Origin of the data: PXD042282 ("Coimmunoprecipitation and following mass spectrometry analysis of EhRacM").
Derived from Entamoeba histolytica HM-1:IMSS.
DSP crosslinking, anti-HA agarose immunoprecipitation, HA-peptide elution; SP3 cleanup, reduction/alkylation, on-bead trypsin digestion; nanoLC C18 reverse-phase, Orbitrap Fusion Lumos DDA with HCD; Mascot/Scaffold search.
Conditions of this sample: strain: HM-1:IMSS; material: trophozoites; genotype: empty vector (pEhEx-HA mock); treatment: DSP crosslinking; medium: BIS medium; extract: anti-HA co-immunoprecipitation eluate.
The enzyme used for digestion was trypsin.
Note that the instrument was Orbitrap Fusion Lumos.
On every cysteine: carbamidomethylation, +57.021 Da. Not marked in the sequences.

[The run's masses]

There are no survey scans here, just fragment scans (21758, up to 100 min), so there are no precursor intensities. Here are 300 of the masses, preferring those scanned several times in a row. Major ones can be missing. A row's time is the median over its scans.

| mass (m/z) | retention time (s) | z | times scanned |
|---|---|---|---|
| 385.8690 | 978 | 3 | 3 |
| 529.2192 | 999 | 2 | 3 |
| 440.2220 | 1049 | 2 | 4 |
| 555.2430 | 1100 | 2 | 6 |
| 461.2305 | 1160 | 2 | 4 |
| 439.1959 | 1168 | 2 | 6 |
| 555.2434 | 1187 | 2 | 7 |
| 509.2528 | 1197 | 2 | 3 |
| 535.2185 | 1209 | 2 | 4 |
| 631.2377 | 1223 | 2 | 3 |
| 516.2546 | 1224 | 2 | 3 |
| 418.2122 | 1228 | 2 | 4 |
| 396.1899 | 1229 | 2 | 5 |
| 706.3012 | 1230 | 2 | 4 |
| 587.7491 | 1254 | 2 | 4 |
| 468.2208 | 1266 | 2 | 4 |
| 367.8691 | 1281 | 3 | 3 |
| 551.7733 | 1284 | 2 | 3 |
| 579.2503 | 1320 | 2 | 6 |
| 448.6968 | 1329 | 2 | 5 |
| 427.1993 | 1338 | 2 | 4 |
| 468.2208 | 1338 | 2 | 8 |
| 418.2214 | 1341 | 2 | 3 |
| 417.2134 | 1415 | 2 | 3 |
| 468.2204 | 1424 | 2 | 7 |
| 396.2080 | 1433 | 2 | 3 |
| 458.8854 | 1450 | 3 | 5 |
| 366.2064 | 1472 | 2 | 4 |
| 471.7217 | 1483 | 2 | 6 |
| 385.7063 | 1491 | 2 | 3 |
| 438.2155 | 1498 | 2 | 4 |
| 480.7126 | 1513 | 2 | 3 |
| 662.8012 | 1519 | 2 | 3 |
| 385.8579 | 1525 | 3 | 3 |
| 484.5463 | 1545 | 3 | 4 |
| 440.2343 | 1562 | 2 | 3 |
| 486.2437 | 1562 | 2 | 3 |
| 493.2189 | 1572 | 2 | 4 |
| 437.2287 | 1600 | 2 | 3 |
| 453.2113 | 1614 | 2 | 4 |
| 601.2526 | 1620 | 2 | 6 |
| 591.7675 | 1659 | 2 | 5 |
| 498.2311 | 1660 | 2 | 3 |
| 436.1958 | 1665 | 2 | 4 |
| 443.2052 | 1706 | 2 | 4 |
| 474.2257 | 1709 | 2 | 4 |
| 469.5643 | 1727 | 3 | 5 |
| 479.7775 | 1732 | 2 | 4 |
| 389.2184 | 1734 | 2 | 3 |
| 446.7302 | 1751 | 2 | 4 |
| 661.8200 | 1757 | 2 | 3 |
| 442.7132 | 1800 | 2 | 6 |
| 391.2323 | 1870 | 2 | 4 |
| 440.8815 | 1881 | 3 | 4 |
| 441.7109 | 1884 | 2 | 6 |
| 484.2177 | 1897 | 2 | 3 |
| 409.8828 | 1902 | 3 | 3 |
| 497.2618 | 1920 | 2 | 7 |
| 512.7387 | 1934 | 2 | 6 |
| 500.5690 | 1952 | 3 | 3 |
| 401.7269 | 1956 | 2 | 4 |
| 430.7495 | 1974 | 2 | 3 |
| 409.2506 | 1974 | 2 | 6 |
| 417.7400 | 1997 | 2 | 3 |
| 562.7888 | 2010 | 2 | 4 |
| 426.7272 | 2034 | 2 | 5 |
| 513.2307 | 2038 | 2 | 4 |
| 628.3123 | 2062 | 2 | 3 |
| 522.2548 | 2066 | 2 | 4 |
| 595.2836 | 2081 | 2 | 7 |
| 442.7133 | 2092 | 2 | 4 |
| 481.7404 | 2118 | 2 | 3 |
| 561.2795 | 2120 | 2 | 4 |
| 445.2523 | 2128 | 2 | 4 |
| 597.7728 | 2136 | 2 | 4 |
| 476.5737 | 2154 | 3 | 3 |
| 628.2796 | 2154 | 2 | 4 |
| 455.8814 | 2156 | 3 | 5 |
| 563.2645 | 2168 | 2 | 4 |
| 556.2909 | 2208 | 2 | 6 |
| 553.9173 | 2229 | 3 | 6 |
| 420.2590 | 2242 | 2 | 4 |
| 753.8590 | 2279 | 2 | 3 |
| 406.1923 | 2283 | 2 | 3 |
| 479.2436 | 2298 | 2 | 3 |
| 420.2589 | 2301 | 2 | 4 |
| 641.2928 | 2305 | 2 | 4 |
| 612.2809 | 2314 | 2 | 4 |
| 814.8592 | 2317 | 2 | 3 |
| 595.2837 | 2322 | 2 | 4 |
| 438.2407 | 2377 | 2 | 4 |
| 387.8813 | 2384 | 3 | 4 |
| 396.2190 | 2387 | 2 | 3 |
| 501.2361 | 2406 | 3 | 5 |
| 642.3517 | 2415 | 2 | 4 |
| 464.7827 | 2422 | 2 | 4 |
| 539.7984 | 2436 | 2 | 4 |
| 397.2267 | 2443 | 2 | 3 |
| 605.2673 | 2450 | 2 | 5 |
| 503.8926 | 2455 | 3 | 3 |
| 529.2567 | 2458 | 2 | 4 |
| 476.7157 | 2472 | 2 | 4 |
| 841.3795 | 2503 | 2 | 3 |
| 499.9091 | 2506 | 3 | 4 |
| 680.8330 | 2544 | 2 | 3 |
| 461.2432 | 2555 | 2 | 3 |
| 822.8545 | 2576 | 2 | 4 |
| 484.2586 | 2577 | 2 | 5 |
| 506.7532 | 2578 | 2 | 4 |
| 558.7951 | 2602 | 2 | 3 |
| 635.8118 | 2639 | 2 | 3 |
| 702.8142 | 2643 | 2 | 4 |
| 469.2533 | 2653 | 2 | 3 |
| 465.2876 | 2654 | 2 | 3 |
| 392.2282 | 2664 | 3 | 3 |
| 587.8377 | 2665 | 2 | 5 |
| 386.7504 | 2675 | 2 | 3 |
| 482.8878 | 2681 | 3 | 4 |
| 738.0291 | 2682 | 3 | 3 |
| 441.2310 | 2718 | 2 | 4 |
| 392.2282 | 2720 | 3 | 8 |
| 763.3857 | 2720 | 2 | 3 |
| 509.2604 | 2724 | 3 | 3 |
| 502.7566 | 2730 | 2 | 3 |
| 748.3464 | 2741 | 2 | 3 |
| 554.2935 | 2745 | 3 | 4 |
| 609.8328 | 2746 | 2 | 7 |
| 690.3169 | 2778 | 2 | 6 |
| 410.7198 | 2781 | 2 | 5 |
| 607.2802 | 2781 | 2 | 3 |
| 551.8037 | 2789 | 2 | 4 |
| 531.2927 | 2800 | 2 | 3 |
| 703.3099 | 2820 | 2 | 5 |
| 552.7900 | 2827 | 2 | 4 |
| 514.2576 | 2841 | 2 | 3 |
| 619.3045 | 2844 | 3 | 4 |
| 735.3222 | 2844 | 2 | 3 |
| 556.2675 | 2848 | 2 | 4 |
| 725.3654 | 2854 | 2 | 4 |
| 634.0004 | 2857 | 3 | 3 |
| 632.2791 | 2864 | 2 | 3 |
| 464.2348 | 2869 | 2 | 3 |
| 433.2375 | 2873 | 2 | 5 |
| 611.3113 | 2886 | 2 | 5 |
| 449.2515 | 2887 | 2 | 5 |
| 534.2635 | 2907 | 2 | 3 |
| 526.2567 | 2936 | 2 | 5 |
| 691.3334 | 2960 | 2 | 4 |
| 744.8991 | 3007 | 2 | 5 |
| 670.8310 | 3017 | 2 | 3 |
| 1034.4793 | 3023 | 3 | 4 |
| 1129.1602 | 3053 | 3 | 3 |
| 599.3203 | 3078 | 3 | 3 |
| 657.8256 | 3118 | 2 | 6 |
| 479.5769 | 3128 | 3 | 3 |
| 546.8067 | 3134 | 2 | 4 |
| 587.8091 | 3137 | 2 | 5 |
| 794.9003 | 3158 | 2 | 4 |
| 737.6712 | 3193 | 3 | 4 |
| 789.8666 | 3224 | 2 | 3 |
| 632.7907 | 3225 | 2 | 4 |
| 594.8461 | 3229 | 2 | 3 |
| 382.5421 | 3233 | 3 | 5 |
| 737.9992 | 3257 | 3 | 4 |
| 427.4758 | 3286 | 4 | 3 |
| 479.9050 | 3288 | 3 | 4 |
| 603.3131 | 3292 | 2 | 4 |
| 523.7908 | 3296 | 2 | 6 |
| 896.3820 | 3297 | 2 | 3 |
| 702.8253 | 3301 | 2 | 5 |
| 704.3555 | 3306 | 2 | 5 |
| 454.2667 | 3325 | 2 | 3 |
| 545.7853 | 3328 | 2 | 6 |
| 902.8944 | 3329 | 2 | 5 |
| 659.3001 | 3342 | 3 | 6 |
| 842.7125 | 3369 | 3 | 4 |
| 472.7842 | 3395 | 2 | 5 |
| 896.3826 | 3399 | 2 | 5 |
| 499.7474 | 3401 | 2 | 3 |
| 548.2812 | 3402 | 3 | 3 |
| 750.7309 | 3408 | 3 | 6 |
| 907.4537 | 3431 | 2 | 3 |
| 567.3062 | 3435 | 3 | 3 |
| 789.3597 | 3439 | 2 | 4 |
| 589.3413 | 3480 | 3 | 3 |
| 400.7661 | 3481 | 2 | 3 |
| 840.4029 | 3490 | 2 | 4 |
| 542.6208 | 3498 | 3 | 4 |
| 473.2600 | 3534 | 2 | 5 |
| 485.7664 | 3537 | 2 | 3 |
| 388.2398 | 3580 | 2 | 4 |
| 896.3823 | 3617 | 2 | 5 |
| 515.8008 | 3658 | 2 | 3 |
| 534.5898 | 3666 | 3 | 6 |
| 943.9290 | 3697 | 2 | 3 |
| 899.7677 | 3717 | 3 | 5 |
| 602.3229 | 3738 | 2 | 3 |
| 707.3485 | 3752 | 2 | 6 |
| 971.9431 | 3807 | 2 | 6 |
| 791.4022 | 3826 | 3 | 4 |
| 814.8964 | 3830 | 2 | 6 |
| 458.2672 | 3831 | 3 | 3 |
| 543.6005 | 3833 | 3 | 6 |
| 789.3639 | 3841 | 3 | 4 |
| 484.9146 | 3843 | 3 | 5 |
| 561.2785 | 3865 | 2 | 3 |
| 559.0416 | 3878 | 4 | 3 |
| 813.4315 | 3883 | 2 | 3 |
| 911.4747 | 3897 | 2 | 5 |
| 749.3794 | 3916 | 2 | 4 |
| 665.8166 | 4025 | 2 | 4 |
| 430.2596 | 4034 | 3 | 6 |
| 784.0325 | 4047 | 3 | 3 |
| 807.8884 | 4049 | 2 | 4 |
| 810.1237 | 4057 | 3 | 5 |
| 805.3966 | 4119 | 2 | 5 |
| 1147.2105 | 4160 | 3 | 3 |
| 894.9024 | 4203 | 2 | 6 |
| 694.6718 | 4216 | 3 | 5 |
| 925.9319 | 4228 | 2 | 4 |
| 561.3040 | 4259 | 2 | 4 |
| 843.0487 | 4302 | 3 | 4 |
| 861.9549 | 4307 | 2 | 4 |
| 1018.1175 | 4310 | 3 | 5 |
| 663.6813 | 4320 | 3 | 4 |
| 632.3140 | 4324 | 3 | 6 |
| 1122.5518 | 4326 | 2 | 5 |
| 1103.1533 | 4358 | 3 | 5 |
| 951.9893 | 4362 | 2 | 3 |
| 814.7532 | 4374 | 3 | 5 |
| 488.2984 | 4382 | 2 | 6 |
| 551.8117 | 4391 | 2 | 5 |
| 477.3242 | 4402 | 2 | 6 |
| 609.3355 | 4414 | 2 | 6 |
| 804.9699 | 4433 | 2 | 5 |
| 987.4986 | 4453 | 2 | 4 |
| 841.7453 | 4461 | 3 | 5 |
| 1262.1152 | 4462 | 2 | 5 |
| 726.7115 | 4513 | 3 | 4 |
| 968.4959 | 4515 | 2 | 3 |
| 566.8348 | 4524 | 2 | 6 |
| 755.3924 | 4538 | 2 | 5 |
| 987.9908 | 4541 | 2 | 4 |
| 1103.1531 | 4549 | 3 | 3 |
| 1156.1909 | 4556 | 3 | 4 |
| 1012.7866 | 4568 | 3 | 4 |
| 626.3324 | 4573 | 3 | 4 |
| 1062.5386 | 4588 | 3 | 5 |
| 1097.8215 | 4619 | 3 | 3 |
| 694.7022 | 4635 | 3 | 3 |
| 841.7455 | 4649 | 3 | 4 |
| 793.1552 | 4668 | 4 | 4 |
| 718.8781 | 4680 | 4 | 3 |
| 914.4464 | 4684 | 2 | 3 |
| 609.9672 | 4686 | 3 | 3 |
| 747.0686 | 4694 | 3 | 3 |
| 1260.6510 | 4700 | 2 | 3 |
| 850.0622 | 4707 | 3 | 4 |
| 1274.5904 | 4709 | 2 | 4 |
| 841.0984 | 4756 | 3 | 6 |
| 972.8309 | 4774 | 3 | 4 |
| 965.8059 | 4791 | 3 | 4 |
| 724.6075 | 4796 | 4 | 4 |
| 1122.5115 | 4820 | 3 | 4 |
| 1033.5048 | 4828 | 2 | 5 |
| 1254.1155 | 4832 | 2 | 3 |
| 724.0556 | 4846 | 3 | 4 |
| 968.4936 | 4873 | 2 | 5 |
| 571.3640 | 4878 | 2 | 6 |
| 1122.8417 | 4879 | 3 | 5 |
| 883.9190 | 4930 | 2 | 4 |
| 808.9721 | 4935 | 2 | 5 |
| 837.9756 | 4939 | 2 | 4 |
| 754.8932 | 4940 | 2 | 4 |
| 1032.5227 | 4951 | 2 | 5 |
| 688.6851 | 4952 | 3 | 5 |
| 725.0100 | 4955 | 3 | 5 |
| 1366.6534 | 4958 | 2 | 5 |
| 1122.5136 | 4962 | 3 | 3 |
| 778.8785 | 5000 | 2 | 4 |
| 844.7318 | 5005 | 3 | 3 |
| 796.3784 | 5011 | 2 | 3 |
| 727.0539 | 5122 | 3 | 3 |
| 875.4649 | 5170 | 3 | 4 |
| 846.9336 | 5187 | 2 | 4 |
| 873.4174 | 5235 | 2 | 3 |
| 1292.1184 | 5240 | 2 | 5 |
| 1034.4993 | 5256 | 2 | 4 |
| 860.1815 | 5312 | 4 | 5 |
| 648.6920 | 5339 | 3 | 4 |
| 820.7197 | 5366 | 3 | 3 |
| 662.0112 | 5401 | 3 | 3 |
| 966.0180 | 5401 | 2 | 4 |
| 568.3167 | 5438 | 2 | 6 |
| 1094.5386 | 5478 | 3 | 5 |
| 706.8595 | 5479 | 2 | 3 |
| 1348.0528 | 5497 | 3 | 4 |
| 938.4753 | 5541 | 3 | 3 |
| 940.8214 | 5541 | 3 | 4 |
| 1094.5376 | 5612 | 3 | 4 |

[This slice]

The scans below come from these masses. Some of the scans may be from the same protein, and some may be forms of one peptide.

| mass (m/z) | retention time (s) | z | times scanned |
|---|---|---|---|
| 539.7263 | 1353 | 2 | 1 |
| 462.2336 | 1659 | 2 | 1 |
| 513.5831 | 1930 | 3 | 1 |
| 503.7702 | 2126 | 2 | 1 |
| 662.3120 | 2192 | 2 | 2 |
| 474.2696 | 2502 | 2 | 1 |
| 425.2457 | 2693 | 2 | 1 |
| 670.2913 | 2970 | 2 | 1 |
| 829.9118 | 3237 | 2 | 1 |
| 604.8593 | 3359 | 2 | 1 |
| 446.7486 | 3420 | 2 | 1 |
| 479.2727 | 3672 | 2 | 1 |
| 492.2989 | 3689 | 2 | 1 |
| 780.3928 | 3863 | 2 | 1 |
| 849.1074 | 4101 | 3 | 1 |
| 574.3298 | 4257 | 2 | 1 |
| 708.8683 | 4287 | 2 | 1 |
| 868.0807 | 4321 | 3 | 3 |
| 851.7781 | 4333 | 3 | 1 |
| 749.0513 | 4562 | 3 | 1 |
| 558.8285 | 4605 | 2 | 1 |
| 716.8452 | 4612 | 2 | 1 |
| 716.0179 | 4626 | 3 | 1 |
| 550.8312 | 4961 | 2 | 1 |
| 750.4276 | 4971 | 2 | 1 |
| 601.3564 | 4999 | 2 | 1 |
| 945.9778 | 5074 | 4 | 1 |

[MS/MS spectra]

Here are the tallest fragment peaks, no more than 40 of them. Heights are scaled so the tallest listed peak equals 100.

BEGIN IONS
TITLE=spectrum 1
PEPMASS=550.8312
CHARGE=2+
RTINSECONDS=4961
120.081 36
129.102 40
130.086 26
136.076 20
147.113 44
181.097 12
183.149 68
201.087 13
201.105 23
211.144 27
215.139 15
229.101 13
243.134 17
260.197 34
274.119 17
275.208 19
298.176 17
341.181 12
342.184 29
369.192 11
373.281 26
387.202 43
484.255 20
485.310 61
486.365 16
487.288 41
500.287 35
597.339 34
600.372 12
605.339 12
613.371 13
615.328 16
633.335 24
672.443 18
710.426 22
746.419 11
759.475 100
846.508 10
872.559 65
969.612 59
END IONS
Ions assigned: 147.113 y1 +K, 260.197 y2 +L, 373.281 y3 +I, 486.365 y4 +I, 672.443 y5 +W, 759.475 y6 +S, 872.559 y7 +L, 969.612 y8 +P, 485.310 y8(2+), 229.101 b2 +MP, 342.184 b3 +L, 129.102 y1-18, 130.086 y1-17, 201.105 a2, 183.149 PL-28 internal, 211.144 PL internal, 274.119 SW internal, 298.176 PLS internal, 369.192 LSW-18 internal, 387.202 LSW internal, 484.255 PLSW internal, 500.287 LSWI internal, 597.339 PLSWI internal, 710.426 PLSWII internal
Possible sequences: {"MPLSWIILK": "99%"}
Source protein: MIB/HERC2 domain-containing protein (EHI_181140, C4M602)

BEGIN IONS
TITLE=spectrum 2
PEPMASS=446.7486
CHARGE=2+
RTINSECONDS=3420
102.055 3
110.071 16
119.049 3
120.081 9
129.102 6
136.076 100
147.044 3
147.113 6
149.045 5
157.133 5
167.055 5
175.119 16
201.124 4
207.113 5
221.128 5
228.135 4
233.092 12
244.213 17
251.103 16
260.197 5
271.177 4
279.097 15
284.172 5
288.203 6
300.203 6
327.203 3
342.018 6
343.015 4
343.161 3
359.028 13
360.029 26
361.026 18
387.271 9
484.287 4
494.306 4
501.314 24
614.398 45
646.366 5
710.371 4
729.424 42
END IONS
Ions assigned: 175.119 y1 +R, 288.203 y2 +L, 387.271 y3 +V, 501.314 y4 +N, 614.398 y5 +L, 729.424 y6 +D, 279.097 b2 +YD, 271.177 y2-17, 484.287 y4-17, 251.103 a2, 228.135 LN internal, 327.203 LNV internal, 343.161 DLN internal, 136.076 imm(Y)
Possible sequences: {"YDLNVLR": "99%"}
Source protein: Serine/threonine-protein phosphatase (EHI_069970, C4MA62)

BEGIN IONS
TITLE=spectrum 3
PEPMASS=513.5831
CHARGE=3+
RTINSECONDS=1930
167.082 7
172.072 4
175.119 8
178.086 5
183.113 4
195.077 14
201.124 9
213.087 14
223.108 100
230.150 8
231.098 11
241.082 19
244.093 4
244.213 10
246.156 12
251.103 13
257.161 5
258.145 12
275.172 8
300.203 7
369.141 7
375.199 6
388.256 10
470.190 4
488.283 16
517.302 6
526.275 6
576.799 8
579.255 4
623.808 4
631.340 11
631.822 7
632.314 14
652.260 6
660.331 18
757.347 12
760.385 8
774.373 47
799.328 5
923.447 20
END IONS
Ions assigned: 275.172 y2 +QK, 388.256 y3 +L, 517.302 y4 +E, 631.340 y5 +N, 760.385 y6 +E, 923.447 y7 +Y, 526.275 y8(2+) +K, 576.799 y9(2+) +T, 257.161 y2-18, 258.145 y2-17, 631.822 y10-18(2+), 632.314 y10-17(2+), 241.082 b2-18, 369.141 b3-18, 470.190 b4-18, 231.098 a2
Possible sequences: {"EEQTKYENELQK": "99%"}
Source protein: MIB/HERC2 domain-containing protein (EHI_181140, C4M602)
Likely also present: SYNGDLEAR [z=2] - 175.119 y1, 246.156 y2, 251.103 b2, 375.199 y3, 488.283 y4, 660.331 y6, 774.373 y7

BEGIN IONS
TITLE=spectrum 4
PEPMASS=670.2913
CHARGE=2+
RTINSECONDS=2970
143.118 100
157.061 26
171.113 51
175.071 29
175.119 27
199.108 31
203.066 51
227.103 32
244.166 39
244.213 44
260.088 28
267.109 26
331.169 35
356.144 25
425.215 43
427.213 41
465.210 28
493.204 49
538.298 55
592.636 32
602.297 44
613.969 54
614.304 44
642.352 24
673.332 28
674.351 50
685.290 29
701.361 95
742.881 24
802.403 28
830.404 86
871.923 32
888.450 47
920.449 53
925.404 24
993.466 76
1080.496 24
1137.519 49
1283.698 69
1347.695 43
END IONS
Ions assigned: 175.119 y1 +R, 425.215 y3 +YS, 538.298 y4 +I, 701.361 y5 +Y, 830.404 y6 +E, 993.466 y7 +Y, 1080.496 y8 +S, 1137.519 y9 +G, 203.066 b2 +SD, 260.088 b3 +G, 175.071 a2
Possible sequences: {"SDGSYEYIYSR": "99%"}
Source protein: Uncharacterized protein (EHI_135200, C4M106)

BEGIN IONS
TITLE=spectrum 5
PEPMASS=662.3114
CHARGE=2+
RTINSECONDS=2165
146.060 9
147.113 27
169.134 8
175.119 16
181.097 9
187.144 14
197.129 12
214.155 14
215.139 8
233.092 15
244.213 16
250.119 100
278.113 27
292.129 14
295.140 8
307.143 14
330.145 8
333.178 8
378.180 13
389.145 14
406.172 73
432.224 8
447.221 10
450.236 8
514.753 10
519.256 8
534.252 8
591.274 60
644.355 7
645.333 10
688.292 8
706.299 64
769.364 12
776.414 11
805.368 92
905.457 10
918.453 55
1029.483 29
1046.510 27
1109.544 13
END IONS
Ions assigned: 147.113 y1 +K, 447.221 y4 +GNE, 534.252 y5 +S, 591.274 y6 +G, 706.299 y7 +D, 805.368 y8 +V, 918.453 y9 +I, 1046.510 y10 +Q, 278.113 b2 +NY, 406.172 b3 +Q, 519.256 b4 +I, 688.292 y7-18, 1029.483 y10-17, 514.753 y10-18(2+), 389.145 b3-17, 250.119 a2, 378.180 a3, 292.129 YQ internal
Possible sequences: {"NYQIVDGSGNEK": "99%"}
Source protein: Ribosome biogenesis protein, putative (EHI_175090, C4LZN4)

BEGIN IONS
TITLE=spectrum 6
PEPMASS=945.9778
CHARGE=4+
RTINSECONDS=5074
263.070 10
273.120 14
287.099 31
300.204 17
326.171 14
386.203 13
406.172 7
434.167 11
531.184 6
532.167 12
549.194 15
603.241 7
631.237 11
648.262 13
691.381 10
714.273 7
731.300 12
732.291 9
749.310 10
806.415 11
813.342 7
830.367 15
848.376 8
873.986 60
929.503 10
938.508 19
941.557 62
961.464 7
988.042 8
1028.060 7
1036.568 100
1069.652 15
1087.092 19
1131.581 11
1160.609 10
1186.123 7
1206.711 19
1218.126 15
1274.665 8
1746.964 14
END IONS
Ions assigned: 941.557 y8, 1069.652 y9 +K, 1206.711 y10 +H, 1746.964 y15, 873.986 y15(2+), 938.508 y16(2+) +E, 988.042 y17(2+) +V, 1036.568 y18(2+) +P, 691.381 y18(3+), 1087.092 y19(2+) +T, 1160.609 y20(2+) +M(ox), 1218.126 y21(2+) +D, 1274.665 y22(2+) +L, 287.099 b3 +DGN, 434.167 b4 +F, 549.194 b5 +D, 648.262 b6 +V, 749.310 b7 +T, 848.376 b8 +V, 961.464 b9 +I, 929.503 y16-18(2+), 1028.060 y18-17(2+), 1186.123 y21-64(2+), 531.184 b5-18, 532.167 b5-17, 631.237 b6-17, 731.300 b7-18, 732.291 b7-17, 830.367 b8-18, 406.172 a4, 263.070 DM(ox) internal, 273.120 SNA internal, 326.171 PVE internal, 386.203 ISNA internal
Possible sequences: {"DGNFDVTVISNALDM(ox)TPVEPSEQVHKPISWLIGR": "99%"}
Source protein: MIB/HERC2 domain-containing protein (EHI_181140, C4M602)

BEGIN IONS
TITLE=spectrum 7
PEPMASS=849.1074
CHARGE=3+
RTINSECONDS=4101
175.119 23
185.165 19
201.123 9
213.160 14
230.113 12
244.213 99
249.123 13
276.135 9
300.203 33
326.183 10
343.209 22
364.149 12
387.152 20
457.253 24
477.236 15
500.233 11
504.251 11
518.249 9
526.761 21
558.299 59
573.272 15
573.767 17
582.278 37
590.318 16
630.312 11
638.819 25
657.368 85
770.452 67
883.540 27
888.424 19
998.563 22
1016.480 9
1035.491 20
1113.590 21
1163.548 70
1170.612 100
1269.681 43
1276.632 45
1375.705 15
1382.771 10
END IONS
Ions assigned: 457.253 y3 +YFK, 657.368 y5 +IS, 770.452 y6 +I, 883.540 y7 +I, 998.563 y8 +D, 230.113 a3
Possible sequences: {"AADQNM(ox)PQAVHGVVLDIIISYFK": "60%"}
Source protein: DOP1 N-terminal domain-containing protein (EHI_131030, C4LXH1), if the peptide is right

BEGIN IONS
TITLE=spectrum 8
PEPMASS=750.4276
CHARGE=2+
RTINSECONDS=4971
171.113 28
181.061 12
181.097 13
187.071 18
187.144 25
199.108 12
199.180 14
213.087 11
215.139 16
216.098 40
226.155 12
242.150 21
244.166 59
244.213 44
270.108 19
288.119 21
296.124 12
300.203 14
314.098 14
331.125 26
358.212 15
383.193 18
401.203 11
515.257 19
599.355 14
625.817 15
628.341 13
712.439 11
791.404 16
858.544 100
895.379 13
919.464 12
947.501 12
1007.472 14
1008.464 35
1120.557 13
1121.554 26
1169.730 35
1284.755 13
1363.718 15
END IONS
Ions assigned: 858.544 y7, 1169.730 y10 +PTI, 1284.755 y11 +D, 216.098 b2 +SQ, 331.125 b3 +D, 314.098 b3-17, 358.212 IPF internal, 599.355 PFILQ internal, 712.439 PFILQL internal
Possible sequences: {"SQDPTIPFILQLK": "90%"}
Source protein: Uncharacterized protein (EHI_087610, C4LX26)
Likely also present: AVAHHTSASFIQIVGSEFAQQYLGEGPR [z=4] - 171.113 b2, 242.150 b3, 515.257 y5, 628.341 y6, 791.404 y7, 919.464 y8, 1363.718 b13

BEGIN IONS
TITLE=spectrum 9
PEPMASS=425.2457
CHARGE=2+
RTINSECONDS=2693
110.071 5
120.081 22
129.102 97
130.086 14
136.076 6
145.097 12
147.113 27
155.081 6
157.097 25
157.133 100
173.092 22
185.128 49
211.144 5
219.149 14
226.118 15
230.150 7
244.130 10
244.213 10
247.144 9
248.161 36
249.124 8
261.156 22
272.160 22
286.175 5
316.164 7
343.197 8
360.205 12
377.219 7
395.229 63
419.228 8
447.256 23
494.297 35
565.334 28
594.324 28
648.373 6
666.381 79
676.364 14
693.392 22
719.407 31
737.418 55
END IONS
Ions assigned: 147.113 y1 +K, 261.156 y2 +N, 447.256 y4 +SV, 594.324 y5 +F, 693.392 y6 +V, 157.097 b2 +GV, 130.086 y1-17, 244.130 y2-17, 343.197 y3-17, 676.364 y6-17, 129.102 a2, 120.081 imm(F)
Possible sequences: {"GVVFSVNK": "99%"}
Source protein: MIB/HERC2 domain-containing protein (EHI_181140, C4M602)
Likely also present: LATAVFTK [z=2] - 185.128 b2, 248.161 y2, 286.175 b3, 395.229 y3, 494.297 y4, 565.334 y5, 666.381 y6, 737.418 y7

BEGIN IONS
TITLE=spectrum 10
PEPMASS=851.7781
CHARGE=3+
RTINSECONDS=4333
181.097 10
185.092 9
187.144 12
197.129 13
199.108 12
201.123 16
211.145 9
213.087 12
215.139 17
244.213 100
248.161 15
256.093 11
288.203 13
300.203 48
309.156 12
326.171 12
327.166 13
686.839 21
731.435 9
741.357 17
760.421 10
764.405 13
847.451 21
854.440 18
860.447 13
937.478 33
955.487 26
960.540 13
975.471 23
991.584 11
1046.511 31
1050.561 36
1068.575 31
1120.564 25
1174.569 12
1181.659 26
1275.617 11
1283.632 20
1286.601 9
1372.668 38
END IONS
Ions assigned: 248.161 y2 +TK, 860.447 y7, 975.471 y8 +D, 1046.511 y9 +A, 1174.569 y10 +Q, 1275.617 y11 +T, 1372.668 y12 +P, 686.839 y12(2+), 741.357 b6, 854.440 b7 +I, 955.487 b8 +T, 1068.575 b9 +L, 1181.659 b10 +I, 847.451 b15(2+), 937.478 b8-18, 1050.561 b9-18, 201.123 a2, 181.097 PT-18 internal, 187.144 IT-28 internal, 197.129 IT-18 internal, 199.108 PT internal, 211.145 IP internal, 215.139 IT internal, 309.156 PTQ-18 internal, 327.166 PTQ internal
Possible sequences: {"EVIFHDITLIPTQADDQQQLTK": "99%"}
Source protein: Rap/Ran GTPase-activating protein, putative (EHI_155710, C4LWC0)

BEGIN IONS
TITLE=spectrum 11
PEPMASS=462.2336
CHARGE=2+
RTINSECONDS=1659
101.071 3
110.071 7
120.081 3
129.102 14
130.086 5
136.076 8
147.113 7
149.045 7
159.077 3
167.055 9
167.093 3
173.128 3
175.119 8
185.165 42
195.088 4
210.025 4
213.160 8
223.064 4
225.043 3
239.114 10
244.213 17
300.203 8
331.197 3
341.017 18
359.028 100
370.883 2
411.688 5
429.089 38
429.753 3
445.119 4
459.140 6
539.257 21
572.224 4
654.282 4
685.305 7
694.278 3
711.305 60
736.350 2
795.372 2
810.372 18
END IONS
Ions assigned: 175.119 y1 +R, 539.257 y4 +SYN, 654.282 y5 +D, 711.305 y6 +G, 810.372 y7 +V, 213.160 b2 +IV, 694.278 y6-17, 185.165 a2, 136.076 imm(Y)
Possible sequences: {"IVGDSYNR": "99%"}
Source protein: Uncharacterized protein (EHI_173440, C4M6I1)

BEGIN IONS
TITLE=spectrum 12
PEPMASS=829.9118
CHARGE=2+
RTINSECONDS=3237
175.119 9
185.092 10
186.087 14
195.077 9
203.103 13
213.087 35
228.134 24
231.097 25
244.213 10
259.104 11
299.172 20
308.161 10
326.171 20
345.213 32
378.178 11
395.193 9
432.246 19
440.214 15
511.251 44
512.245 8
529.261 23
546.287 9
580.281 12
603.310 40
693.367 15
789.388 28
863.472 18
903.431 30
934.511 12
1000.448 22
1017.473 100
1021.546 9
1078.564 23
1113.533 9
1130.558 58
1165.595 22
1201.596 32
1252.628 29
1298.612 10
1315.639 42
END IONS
Ions assigned: 345.213 y3 +PTK, 432.246 y4 +S, 546.287 y5 +N, 603.310 y6 +G, 789.388 y7 +W, 903.431 y8 +N, 1017.473 y9 +N, 1130.558 y10 +I, 1201.596 y11 +A, 1315.639 y12 +N, 231.097 b2 +ET, 529.261 b5 +INA, 1113.533 b10, 1000.448 y9-17, 1298.612 y12-17, 213.087 b2-18, 326.171 b3-18, 440.214 b4-18, 511.251 b5-18, 203.103 a2, 185.092 SP internal, 186.087 NA internal, 228.134 IN internal, 259.104 GNS internal, 299.172 INA internal
Possible sequences: {"ETINAINNWGNSPTK": "99%"}
Source protein: MIB/HERC2 domain-containing protein (EHI_181140, C4M602)

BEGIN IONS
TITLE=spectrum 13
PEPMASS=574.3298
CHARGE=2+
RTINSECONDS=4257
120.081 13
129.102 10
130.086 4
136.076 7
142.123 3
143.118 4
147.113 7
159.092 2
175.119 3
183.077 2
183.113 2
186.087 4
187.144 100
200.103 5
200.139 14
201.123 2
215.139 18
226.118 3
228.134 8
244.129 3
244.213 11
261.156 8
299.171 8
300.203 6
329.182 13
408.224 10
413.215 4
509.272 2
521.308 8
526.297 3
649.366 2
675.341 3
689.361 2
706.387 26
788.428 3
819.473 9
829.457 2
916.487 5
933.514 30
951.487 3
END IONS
Ions assigned: 147.113 y1 +K, 261.156 y2 +N, 408.224 y3 +F, 521.308 y4 +L, 649.366 y5 +Q, 706.387 y6 +G, 819.473 y7 +I, 933.514 y8 +N, 215.139 b2 +TI, 329.182 b3 +N, 129.102 y1-18, 130.086 y1-17, 244.129 y2-17, 689.361 y6-17, 916.487 y8-17, 187.144 a2, 186.087 GQ internal, 200.139 IN-28 internal, 228.134 IN internal, 299.171 IGQ internal, 413.215 NIGQ internal, 120.081 imm(F)
Possible sequences: {"TINIGQLFNK": "99%"}
Source protein: Rap/Ran GTPase-activating protein, putative (EHI_155710, C4LWC0)

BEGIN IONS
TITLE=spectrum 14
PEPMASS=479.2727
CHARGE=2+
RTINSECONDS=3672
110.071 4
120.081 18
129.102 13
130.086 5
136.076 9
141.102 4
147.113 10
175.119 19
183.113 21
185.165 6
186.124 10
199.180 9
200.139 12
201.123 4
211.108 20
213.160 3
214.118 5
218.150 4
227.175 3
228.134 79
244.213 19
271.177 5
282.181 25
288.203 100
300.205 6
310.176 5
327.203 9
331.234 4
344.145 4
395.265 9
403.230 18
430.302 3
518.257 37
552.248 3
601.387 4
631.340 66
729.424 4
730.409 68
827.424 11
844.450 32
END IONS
Ions assigned: 175.119 y1 +R, 288.203 y2 +I, 403.230 y3 +D, 518.257 y4 +D, 631.340 y5 +L, 730.409 y6 +V, 844.450 y7 +N, 228.134 b2 +LN, 327.203 b3 +V, 271.177 y2-17, 827.424 y7-17, 211.108 b2-17, 310.176 b3-17, 200.139 a2, 185.165 VL-28 internal, 186.124 NV-28 internal, 213.160 VL internal, 214.118 NV internal, 344.145 LDD internal
Possible sequences: {"LNVLDDIR": "99%"}
Source protein: Serine/threonine-protein phosphatase (EHI_069970, C4MA62)

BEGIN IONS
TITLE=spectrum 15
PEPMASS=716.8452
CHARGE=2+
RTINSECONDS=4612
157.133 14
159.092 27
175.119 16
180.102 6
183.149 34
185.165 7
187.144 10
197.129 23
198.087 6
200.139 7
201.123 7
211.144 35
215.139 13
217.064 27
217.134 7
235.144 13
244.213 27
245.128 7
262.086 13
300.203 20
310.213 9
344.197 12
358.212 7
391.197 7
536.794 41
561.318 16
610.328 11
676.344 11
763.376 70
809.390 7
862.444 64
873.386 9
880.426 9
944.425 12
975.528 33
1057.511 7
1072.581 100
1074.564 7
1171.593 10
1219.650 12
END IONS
Ions assigned: 1074.564 y8, 1171.593 y9 +P, 262.086 b2 +M(ox)N, 1057.511 y8-17, 198.087 b2-64
Possible sequences: {"M(ox)NPDEFYLFIK": "60%"}
Source protein: Rap/Ran GTPase-activating protein, putative (EHI_155710, C4LWC0), if the peptide is right

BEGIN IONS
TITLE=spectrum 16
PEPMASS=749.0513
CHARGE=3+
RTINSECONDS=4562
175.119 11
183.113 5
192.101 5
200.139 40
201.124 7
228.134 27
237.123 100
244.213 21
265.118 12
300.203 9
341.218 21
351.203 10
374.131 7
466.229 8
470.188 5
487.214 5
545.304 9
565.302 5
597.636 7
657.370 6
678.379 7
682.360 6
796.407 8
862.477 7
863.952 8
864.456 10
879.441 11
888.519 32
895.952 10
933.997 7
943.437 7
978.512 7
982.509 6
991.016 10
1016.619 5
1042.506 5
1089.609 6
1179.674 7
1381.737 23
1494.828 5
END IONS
Ions assigned: 351.203 y3 +GFK, 466.229 y4 +D, 565.302 y5 +V, 678.379 y6 +L, 888.519 y8 +PI, 1016.619 y9 +K, 1179.674 y10 +Y, 1381.737 y12 +SD, 1494.828 y13 +I, 933.997 y17(2+), 991.016 y18(2+) +N, 265.118 b2 +TY, 682.360 y12-18(2+), 982.509 y18-17(2+), 237.123 a2, 183.113 IS-18 internal, 201.124 IS internal, 374.131 NGSD internal
Possible sequences: {"TYNGSDLISDYKPILVDGFK": "99%"}
Source protein: Serine/threonine-protein phosphatase (EHI_069970, C4MA62)
Likely also present: NILIHQLQELVM(ox)NHQIER [z=3] - 175.119 y1, 228.134 b2, 341.218 b3, 545.304 y4, 796.407 y6, 943.437 y7, 1042.506 y8, 1089.609 b9

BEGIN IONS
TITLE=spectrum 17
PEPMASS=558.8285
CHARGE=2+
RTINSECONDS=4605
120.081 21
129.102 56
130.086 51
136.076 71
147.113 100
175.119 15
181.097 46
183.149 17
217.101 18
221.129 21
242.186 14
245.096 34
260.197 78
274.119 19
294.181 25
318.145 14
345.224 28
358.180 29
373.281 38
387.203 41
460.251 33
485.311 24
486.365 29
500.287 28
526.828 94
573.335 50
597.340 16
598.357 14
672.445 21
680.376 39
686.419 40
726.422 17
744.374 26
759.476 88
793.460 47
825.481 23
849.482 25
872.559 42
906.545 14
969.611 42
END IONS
Against scan 1, this peptide measures about 15.99 Da heavier. Recurring here: scan 1's y2, y3, y4, y5, y6, y7, y8 and y8(2+). Moved by the same mass: that scan's b2 to 245.096, b3 to 358.180.
Ions assigned: 147.113 y1 +K, 260.197 y2 +L, 373.281 y3 +I, 486.365 y4 +I, 672.445 y5 +W, 759.476 y6 +S, 872.559 y7 +L, 969.611 y8 +P, 485.311 y8(2+), 245.096 b2 +M(ox)P, 358.180 b3 +L, 744.374 b6 +SWI, 129.102 y1-18, 130.086 y1-17, 242.186 y2-18, 181.097 b2-64, 294.181 b3-64, 680.376 b6-64, 793.460 b7-64, 906.545 b8-64, 217.101 a2, 526.828 prec-64(2+), 274.119 SW internal, 387.203 LSW internal, 500.287 LSWI internal, 597.340 PLSWI internal
Possible sequences: {"M(ox)PLSWIILK": "99%"}
Source protein: MIB/HERC2 domain-containing protein (EHI_181140, C4M602)

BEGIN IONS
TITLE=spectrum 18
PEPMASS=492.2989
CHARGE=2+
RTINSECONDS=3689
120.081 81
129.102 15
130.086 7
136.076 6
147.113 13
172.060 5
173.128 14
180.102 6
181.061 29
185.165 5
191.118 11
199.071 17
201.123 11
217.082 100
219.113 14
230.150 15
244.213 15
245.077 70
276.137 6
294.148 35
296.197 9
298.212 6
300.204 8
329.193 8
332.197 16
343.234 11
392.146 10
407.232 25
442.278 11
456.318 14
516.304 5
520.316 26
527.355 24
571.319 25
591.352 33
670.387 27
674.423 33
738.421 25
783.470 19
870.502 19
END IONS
Ions assigned: 329.193 y3 +GPR, 442.278 y4 +I, 571.319 y5 +E, 670.387 y6 +V, 783.470 y7 +L, 870.502 y8 +S, 201.123 b2 +LS, 296.197 b3-18, 173.128 a2
Possible sequences: {"LSLVEIGPR": "99%"}
Source protein: Ribosome biogenesis protein, putative (EHI_175090, C4LZN4)
Likely also present: DEFALLM(ox)K [z=2] - 147.113 y1, 245.077 b2, 294.148 y2, 392.146 b3, 407.232 y3, 520.316 y4, 591.352 y5, 738.421 y6

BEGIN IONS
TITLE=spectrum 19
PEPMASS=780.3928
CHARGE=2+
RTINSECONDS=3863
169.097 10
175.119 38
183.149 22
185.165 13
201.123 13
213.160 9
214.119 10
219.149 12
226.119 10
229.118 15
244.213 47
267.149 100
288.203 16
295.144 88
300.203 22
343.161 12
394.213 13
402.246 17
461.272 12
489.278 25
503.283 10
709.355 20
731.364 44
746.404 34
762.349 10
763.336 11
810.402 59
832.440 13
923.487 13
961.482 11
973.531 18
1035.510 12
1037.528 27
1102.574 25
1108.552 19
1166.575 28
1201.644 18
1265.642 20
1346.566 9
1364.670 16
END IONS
Ions assigned: 461.272 y4, 709.355 y6 +TM(ox), 810.402 y7 +T, 923.487 y8 +I, 1037.528 y9 +N, 1166.575 y10 +E, 1265.642 y11 +V, 295.144 b2 +FF, 394.213 b3 +V, 746.404 y7-64, 973.531 y9-64, 1102.574 y10-64, 1201.644 y11-64, 1035.510 b9-64, 267.149 a2, 201.123 VE-28 internal, 229.118 VE internal, 343.161 VEN internal
Possible sequences: {"FFVENITTM(ox)SNLK": "99%"}
Source protein: Ribosome biogenesis protein, putative (EHI_175090, C4LZN4)

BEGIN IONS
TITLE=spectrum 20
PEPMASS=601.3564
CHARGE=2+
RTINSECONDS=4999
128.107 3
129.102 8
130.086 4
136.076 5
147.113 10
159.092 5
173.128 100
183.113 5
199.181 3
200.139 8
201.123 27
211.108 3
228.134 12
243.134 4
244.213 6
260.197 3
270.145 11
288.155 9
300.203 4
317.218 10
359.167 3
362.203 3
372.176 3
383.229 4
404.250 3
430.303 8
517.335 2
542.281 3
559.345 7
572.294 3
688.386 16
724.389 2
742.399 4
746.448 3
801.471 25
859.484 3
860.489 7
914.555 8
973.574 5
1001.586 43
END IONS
Ions assigned: 147.113 y1 +K, 260.197 y2 +I, 317.218 y3 +G, 430.303 y4 +L, 559.345 y5 +E, 688.386 y6 +E, 801.471 y7 +L, 914.555 y8 +L, 1001.586 y9 +S, 201.123 b2 +SI, 288.155 b3 +S, 129.102 y1-18, 130.086 y1-17, 183.113 b2-18, 270.145 b3-18, 383.229 b4-18, 173.128 a2, 243.134 LE internal, 372.176 LEE internal
Possible sequences: {"SISLLEELGIK": "99%"}
Source protein: Rap/Ran GTPase-activating protein, putative (EHI_155710, C4LWC0)

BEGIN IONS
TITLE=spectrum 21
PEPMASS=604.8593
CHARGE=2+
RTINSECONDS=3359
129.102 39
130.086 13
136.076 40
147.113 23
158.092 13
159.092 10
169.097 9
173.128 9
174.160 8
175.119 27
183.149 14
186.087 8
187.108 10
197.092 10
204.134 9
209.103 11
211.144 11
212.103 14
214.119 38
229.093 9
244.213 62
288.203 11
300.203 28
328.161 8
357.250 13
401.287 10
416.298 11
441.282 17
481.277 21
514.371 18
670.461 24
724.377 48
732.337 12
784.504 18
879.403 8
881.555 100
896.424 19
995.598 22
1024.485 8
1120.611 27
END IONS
Ions assigned: 175.119 y1 +R, 288.203 y2 +L, 401.287 y3 +L, 514.371 y4 +I, 670.461 y6 +GV, 784.504 y7 +N, 881.555 y8 +P, 441.282 y8(2+), 995.598 y9 +N, 214.119 b2 +VN, 328.161 b3 +N, 158.092 y1-17, 197.092 b2-17, 481.277 PNGVI internal
Possible sequences: {"VNNPNGVILLR": "99%"}
Source protein: Serine/threonine-protein phosphatase (EHI_069970, C4MA62)

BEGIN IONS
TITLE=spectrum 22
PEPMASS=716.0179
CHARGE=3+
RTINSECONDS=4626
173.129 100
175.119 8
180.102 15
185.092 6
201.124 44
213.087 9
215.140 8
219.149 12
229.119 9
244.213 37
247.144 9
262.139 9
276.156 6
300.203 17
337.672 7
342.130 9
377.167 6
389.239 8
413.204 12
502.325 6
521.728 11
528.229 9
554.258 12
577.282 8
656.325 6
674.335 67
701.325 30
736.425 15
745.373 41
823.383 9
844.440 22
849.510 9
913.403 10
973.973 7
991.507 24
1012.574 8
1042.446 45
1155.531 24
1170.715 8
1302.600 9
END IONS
Ions assigned: 262.139 y2 +DK, 377.167 y3 +D, 577.282 y5 +SL, 674.335 y6 +P, 337.672 y6(2+), 745.373 y7 +A, 844.440 y8 +V, 991.507 y9 +F, 554.258 b5, 701.325 b6 +F, 913.403 b8 +PD, 1042.446 b9 +E, 521.728 b9(2+), 1155.531 b10 +I, 1302.600 b11 +F, 656.325 y6-18, 173.129 SL-28 internal, 185.092 PS internal, 201.124 SL internal, 213.087 PD internal, 219.149 FV-28 internal, 229.119 LD internal, 247.144 FV internal, 342.130 PDE internal, 413.204 PSLD internal, 528.229 PSLDD internal
Possible sequences: {"STHLDFPDEIFVAPSLDDK": "99%"}
Source protein: Rap/Ran GTPase-activating protein, putative (EHI_155710, C4LWC0)

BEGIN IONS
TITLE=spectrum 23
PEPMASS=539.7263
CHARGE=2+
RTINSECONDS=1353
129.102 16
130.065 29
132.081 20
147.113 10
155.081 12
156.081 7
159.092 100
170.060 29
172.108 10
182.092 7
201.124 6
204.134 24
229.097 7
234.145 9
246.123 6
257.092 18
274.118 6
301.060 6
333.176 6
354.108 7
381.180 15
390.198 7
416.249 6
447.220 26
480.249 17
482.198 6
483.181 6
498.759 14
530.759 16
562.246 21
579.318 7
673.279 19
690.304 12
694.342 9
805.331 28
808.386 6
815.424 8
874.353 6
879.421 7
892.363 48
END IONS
Ions assigned: 147.113 y1 +K, 204.134 y2 +G, 333.176 y3 +E, 390.198 y4 +G, 447.220 y5 +G, 562.246 y6 +D, 690.304 y7 +Q, 805.331 y8 +D, 892.363 y9 +S, 274.118 b2 +WS, 129.102 y1-18, 673.279 y7-17, 874.353 y9-18, 246.123 a2, 159.092 imm(W)
Possible sequences: {"WSDQDGGEGK": "99%"}
Source protein: MIB/HERC2 domain-containing protein (EHI_181140, C4M602)
Likely also present: QAANDVVM(ox)SK [z=2] - 234.145 y2, 381.180 y3, 480.249 y4, 579.318 y5, 694.342 y6, 808.386 y7, 879.421 y8

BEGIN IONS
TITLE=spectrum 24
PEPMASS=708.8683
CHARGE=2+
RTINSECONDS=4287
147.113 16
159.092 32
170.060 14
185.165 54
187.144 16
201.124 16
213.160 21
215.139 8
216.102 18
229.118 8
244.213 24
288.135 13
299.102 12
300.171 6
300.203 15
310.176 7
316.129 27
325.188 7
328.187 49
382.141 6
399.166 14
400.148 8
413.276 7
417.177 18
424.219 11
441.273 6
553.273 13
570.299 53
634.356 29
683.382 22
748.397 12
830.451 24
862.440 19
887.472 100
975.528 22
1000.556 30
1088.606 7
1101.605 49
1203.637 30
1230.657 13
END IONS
Ions assigned: 570.299 y5, 683.382 y6 +L, 830.451 y7 +F, 887.472 y8 +G, 1000.556 y9 +I, 1101.605 y10 +T, 1230.657 y11 +E, 316.129 b2 +WE, 417.177 b3 +T, 553.273 y5-17, 399.166 b3-18, 288.135 a2, 187.144 TI-28 internal, 215.139 TI internal, 325.188 LPN internal, 159.092 imm(W)
Possible sequences: {"WETIGFLPNSPR": "99%"}
Source protein: Serine/threonine-protein phosphatase (EHI_069970, C4MA62)
Likely also present: IVDILNNPLNYK [z=2] - 147.113 y1, 213.160 b2, 310.176 y2, 328.187 b3, 424.219 y3, 441.273 b4, 634.356 y5, 748.397 y6, 862.440 y7, 975.528 y8, 1088.606 y9, 1203.637 y10

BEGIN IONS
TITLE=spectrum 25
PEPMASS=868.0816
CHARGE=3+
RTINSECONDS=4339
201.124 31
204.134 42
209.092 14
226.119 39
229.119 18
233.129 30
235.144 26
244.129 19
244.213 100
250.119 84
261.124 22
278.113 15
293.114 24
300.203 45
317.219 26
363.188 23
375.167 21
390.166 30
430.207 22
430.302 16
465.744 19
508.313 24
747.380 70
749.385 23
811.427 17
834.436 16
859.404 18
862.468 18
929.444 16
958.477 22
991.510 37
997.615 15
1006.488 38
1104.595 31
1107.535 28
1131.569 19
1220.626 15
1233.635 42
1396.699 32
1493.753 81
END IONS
Ions assigned: 235.144 y4(2+), 1493.753 y12, 747.380 y12(2+), 862.468 y8-17
Possible sequences: {"SVSAFGYSYM(ox)HWYQQKPGQPPK": "35%"}
Likely also present: DKPYEIELSWISEK [z=2] - 244.129 b2, 363.188 y3, 749.385 y6, 991.510 y8, 1104.595 y9, 1233.635 y10, 1396.699 y11

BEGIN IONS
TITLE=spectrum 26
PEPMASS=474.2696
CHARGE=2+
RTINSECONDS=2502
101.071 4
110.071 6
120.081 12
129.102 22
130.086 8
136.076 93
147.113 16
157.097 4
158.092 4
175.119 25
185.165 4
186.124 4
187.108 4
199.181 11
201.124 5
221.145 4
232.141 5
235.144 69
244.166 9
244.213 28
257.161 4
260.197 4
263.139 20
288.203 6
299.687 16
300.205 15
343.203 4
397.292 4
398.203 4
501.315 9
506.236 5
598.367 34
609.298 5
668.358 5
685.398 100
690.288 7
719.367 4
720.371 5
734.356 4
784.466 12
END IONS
Ions assigned: 175.119 y1 +R, 288.203 y2 +I, 501.315 y4 +NV, 598.367 y5 +P, 299.687 y5(2+), 685.398 y6 +S, 343.203 y6(2+), 784.466 y7 +V, 263.139 b2 +YV, 158.092 y1-17, 235.144 a2, 187.108 VS internal, 398.203 VSPN internal, 136.076 imm(Y)
Possible sequences: {"YVSPNVIR": "99%"}
Source protein: Ribosome biogenesis protein, putative (EHI_175090, C4LZN4)

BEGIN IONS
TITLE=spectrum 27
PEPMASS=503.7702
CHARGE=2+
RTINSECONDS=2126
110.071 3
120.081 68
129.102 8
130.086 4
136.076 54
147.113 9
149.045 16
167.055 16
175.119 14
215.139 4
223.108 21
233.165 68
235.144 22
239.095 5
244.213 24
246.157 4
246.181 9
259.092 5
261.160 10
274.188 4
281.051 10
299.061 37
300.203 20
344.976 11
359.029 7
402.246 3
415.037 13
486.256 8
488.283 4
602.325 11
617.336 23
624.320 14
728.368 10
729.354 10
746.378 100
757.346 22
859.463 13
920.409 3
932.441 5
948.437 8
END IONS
Ions assigned: 175.119 y1 +R, 274.188 y2 +V, 402.246 y3 +Q, 617.336 y5 +NT, 746.378 y6 +E, 859.463 y7 +I, 261.160 b2 +FI, 728.368 y6-18, 729.354 y6-17, 233.165 a2, 120.081 imm(F)
Possible sequences: {"FIENTQVR": "99%"}
Source protein: Serine/threonine-protein phosphatase (EHI_069970, C4MA62)

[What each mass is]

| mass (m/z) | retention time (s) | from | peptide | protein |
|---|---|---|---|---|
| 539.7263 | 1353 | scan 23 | WSDQDGGEGK | MIB/HERC2 domain-containing protein (C4M602) |
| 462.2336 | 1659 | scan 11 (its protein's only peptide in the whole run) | IVGDSYNR | Uncharacterized protein (C4M6I1) (rests on one peptide) |
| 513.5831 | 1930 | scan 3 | EEQTKYENELQK | MIB/HERC2 domain-containing protein (C4M602) |
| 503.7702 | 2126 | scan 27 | FIENTQVR | Serine/threonine-protein phosphatase (C4MA62) |
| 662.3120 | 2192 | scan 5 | NYQIVDGSGNEK | Ribosome biogenesis protein, putative (C4LZN4) |
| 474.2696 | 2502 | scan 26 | YVSPNVIR | Ribosome biogenesis protein, putative (C4LZN4) |
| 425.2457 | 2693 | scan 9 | GVVFSVNK | MIB/HERC2 domain-containing protein (C4M602) |
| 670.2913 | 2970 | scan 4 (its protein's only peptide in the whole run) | SDGSYEYIYSR | Uncharacterized protein (C4M106) (rests on one peptide) |
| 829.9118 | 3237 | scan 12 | ETINAINNWGNSPTK | MIB/HERC2 domain-containing protein (C4M602) |
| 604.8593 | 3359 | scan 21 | VNNPNGVILLR | Serine/threonine-protein phosphatase (C4MA62) |
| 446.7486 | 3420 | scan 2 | YDLNVLR | Serine/threonine-protein phosphatase (C4MA62) |
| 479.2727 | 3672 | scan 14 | LNVLDDIR | Serine/threonine-protein phosphatase (C4MA62) |
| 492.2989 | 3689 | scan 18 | LSLVEIGPR | Ribosome biogenesis protein, putative (C4LZN4) |
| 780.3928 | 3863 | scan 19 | FFVENITTM(ox)SNLK | Ribosome biogenesis protein, putative (C4LZN4) |
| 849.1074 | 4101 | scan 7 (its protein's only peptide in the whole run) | AADQNM(ox)PQAVHGVVLDIIISYFK (uncertain) | DOP1 N-terminal domain-containing protein (C4LXH1), if the peptide is right (rests on one peptide) |
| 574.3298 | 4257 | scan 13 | TINIGQLFNK | Rap/Ran GTPase-activating protein, putative (C4LWC0) |
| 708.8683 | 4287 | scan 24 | WETIGFLPNSPR | Serine/threonine-protein phosphatase (C4MA62) |
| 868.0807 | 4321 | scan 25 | SVSAFGYSYM(ox)HWYQQKPGQPPK (only a guess) | - |
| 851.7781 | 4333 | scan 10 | EVIFHDITLIPTQADDQQQLTK | Rap/Ran GTPase-activating protein, putative (C4LWC0) |
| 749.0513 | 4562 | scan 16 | TYNGSDLISDYKPILVDGFK | Serine/threonine-protein phosphatase (C4MA62) |
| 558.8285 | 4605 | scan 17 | M(ox)PLSWIILK | MIB/HERC2 domain-containing protein (C4M602) |
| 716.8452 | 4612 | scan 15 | M(ox)NPDEFYLFIK (uncertain) | Rap/Ran GTPase-activating protein, putative (C4LWC0), if the peptide is right |
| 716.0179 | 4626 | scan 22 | STHLDFPDEIFVAPSLDDK | Rap/Ran GTPase-activating protein, putative (C4LWC0) |
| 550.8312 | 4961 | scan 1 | MPLSWIILK | MIB/HERC2 domain-containing protein (C4M602) |
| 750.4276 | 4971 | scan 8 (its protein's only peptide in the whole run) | SQDPTIPFILQLK | Uncharacterized protein (C4LX26) (rests on one peptide) |
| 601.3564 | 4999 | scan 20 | SISLLEELGIK | Rap/Ran GTPase-activating protein, putative (C4LWC0) |
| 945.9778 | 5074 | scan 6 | DGNFDVTVISNALDM(ox)TPVEPSEQVHKPISWLIGR | MIB/HERC2 domain-containing protein (C4M602) |

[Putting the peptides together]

- Scans 1, 3, 6, 9, 12, 17 and 23: 6 peptides of MIB/HERC2 domain-containing protein (EHI_181140, C4M602). These scans cover residues 22-33, 40-54, 72-80, 100-107, 128-161 and 171-180 of its 219 residues.
- Scans 2, 14, 16, 21, 24 and 27: 6 peptides of Serine/threonine-protein phosphatase (EHI_069970, C4MA62). These scans cover residues 32-38, 130-140, 201-208, 246-257, 271-278 and 335-354 of its 532 residues.
- Scans 5, 18, 19 and 26: 4 peptides of Ribosome biogenesis protein, putative (EHI_175090, C4LZN4). These scans cover residues 105-117, 183-203 and 227-234 of its 291 residues.
- Scans 10, 13, 20 and 22: 4 peptides of Rap/Ran GTPase-activating protein, putative (EHI_155710, C4LWC0). These scans cover residues 149-158, 474-492, 944-954 and 1179-1200 of its 1340 residues. Scan 15 may belong here too.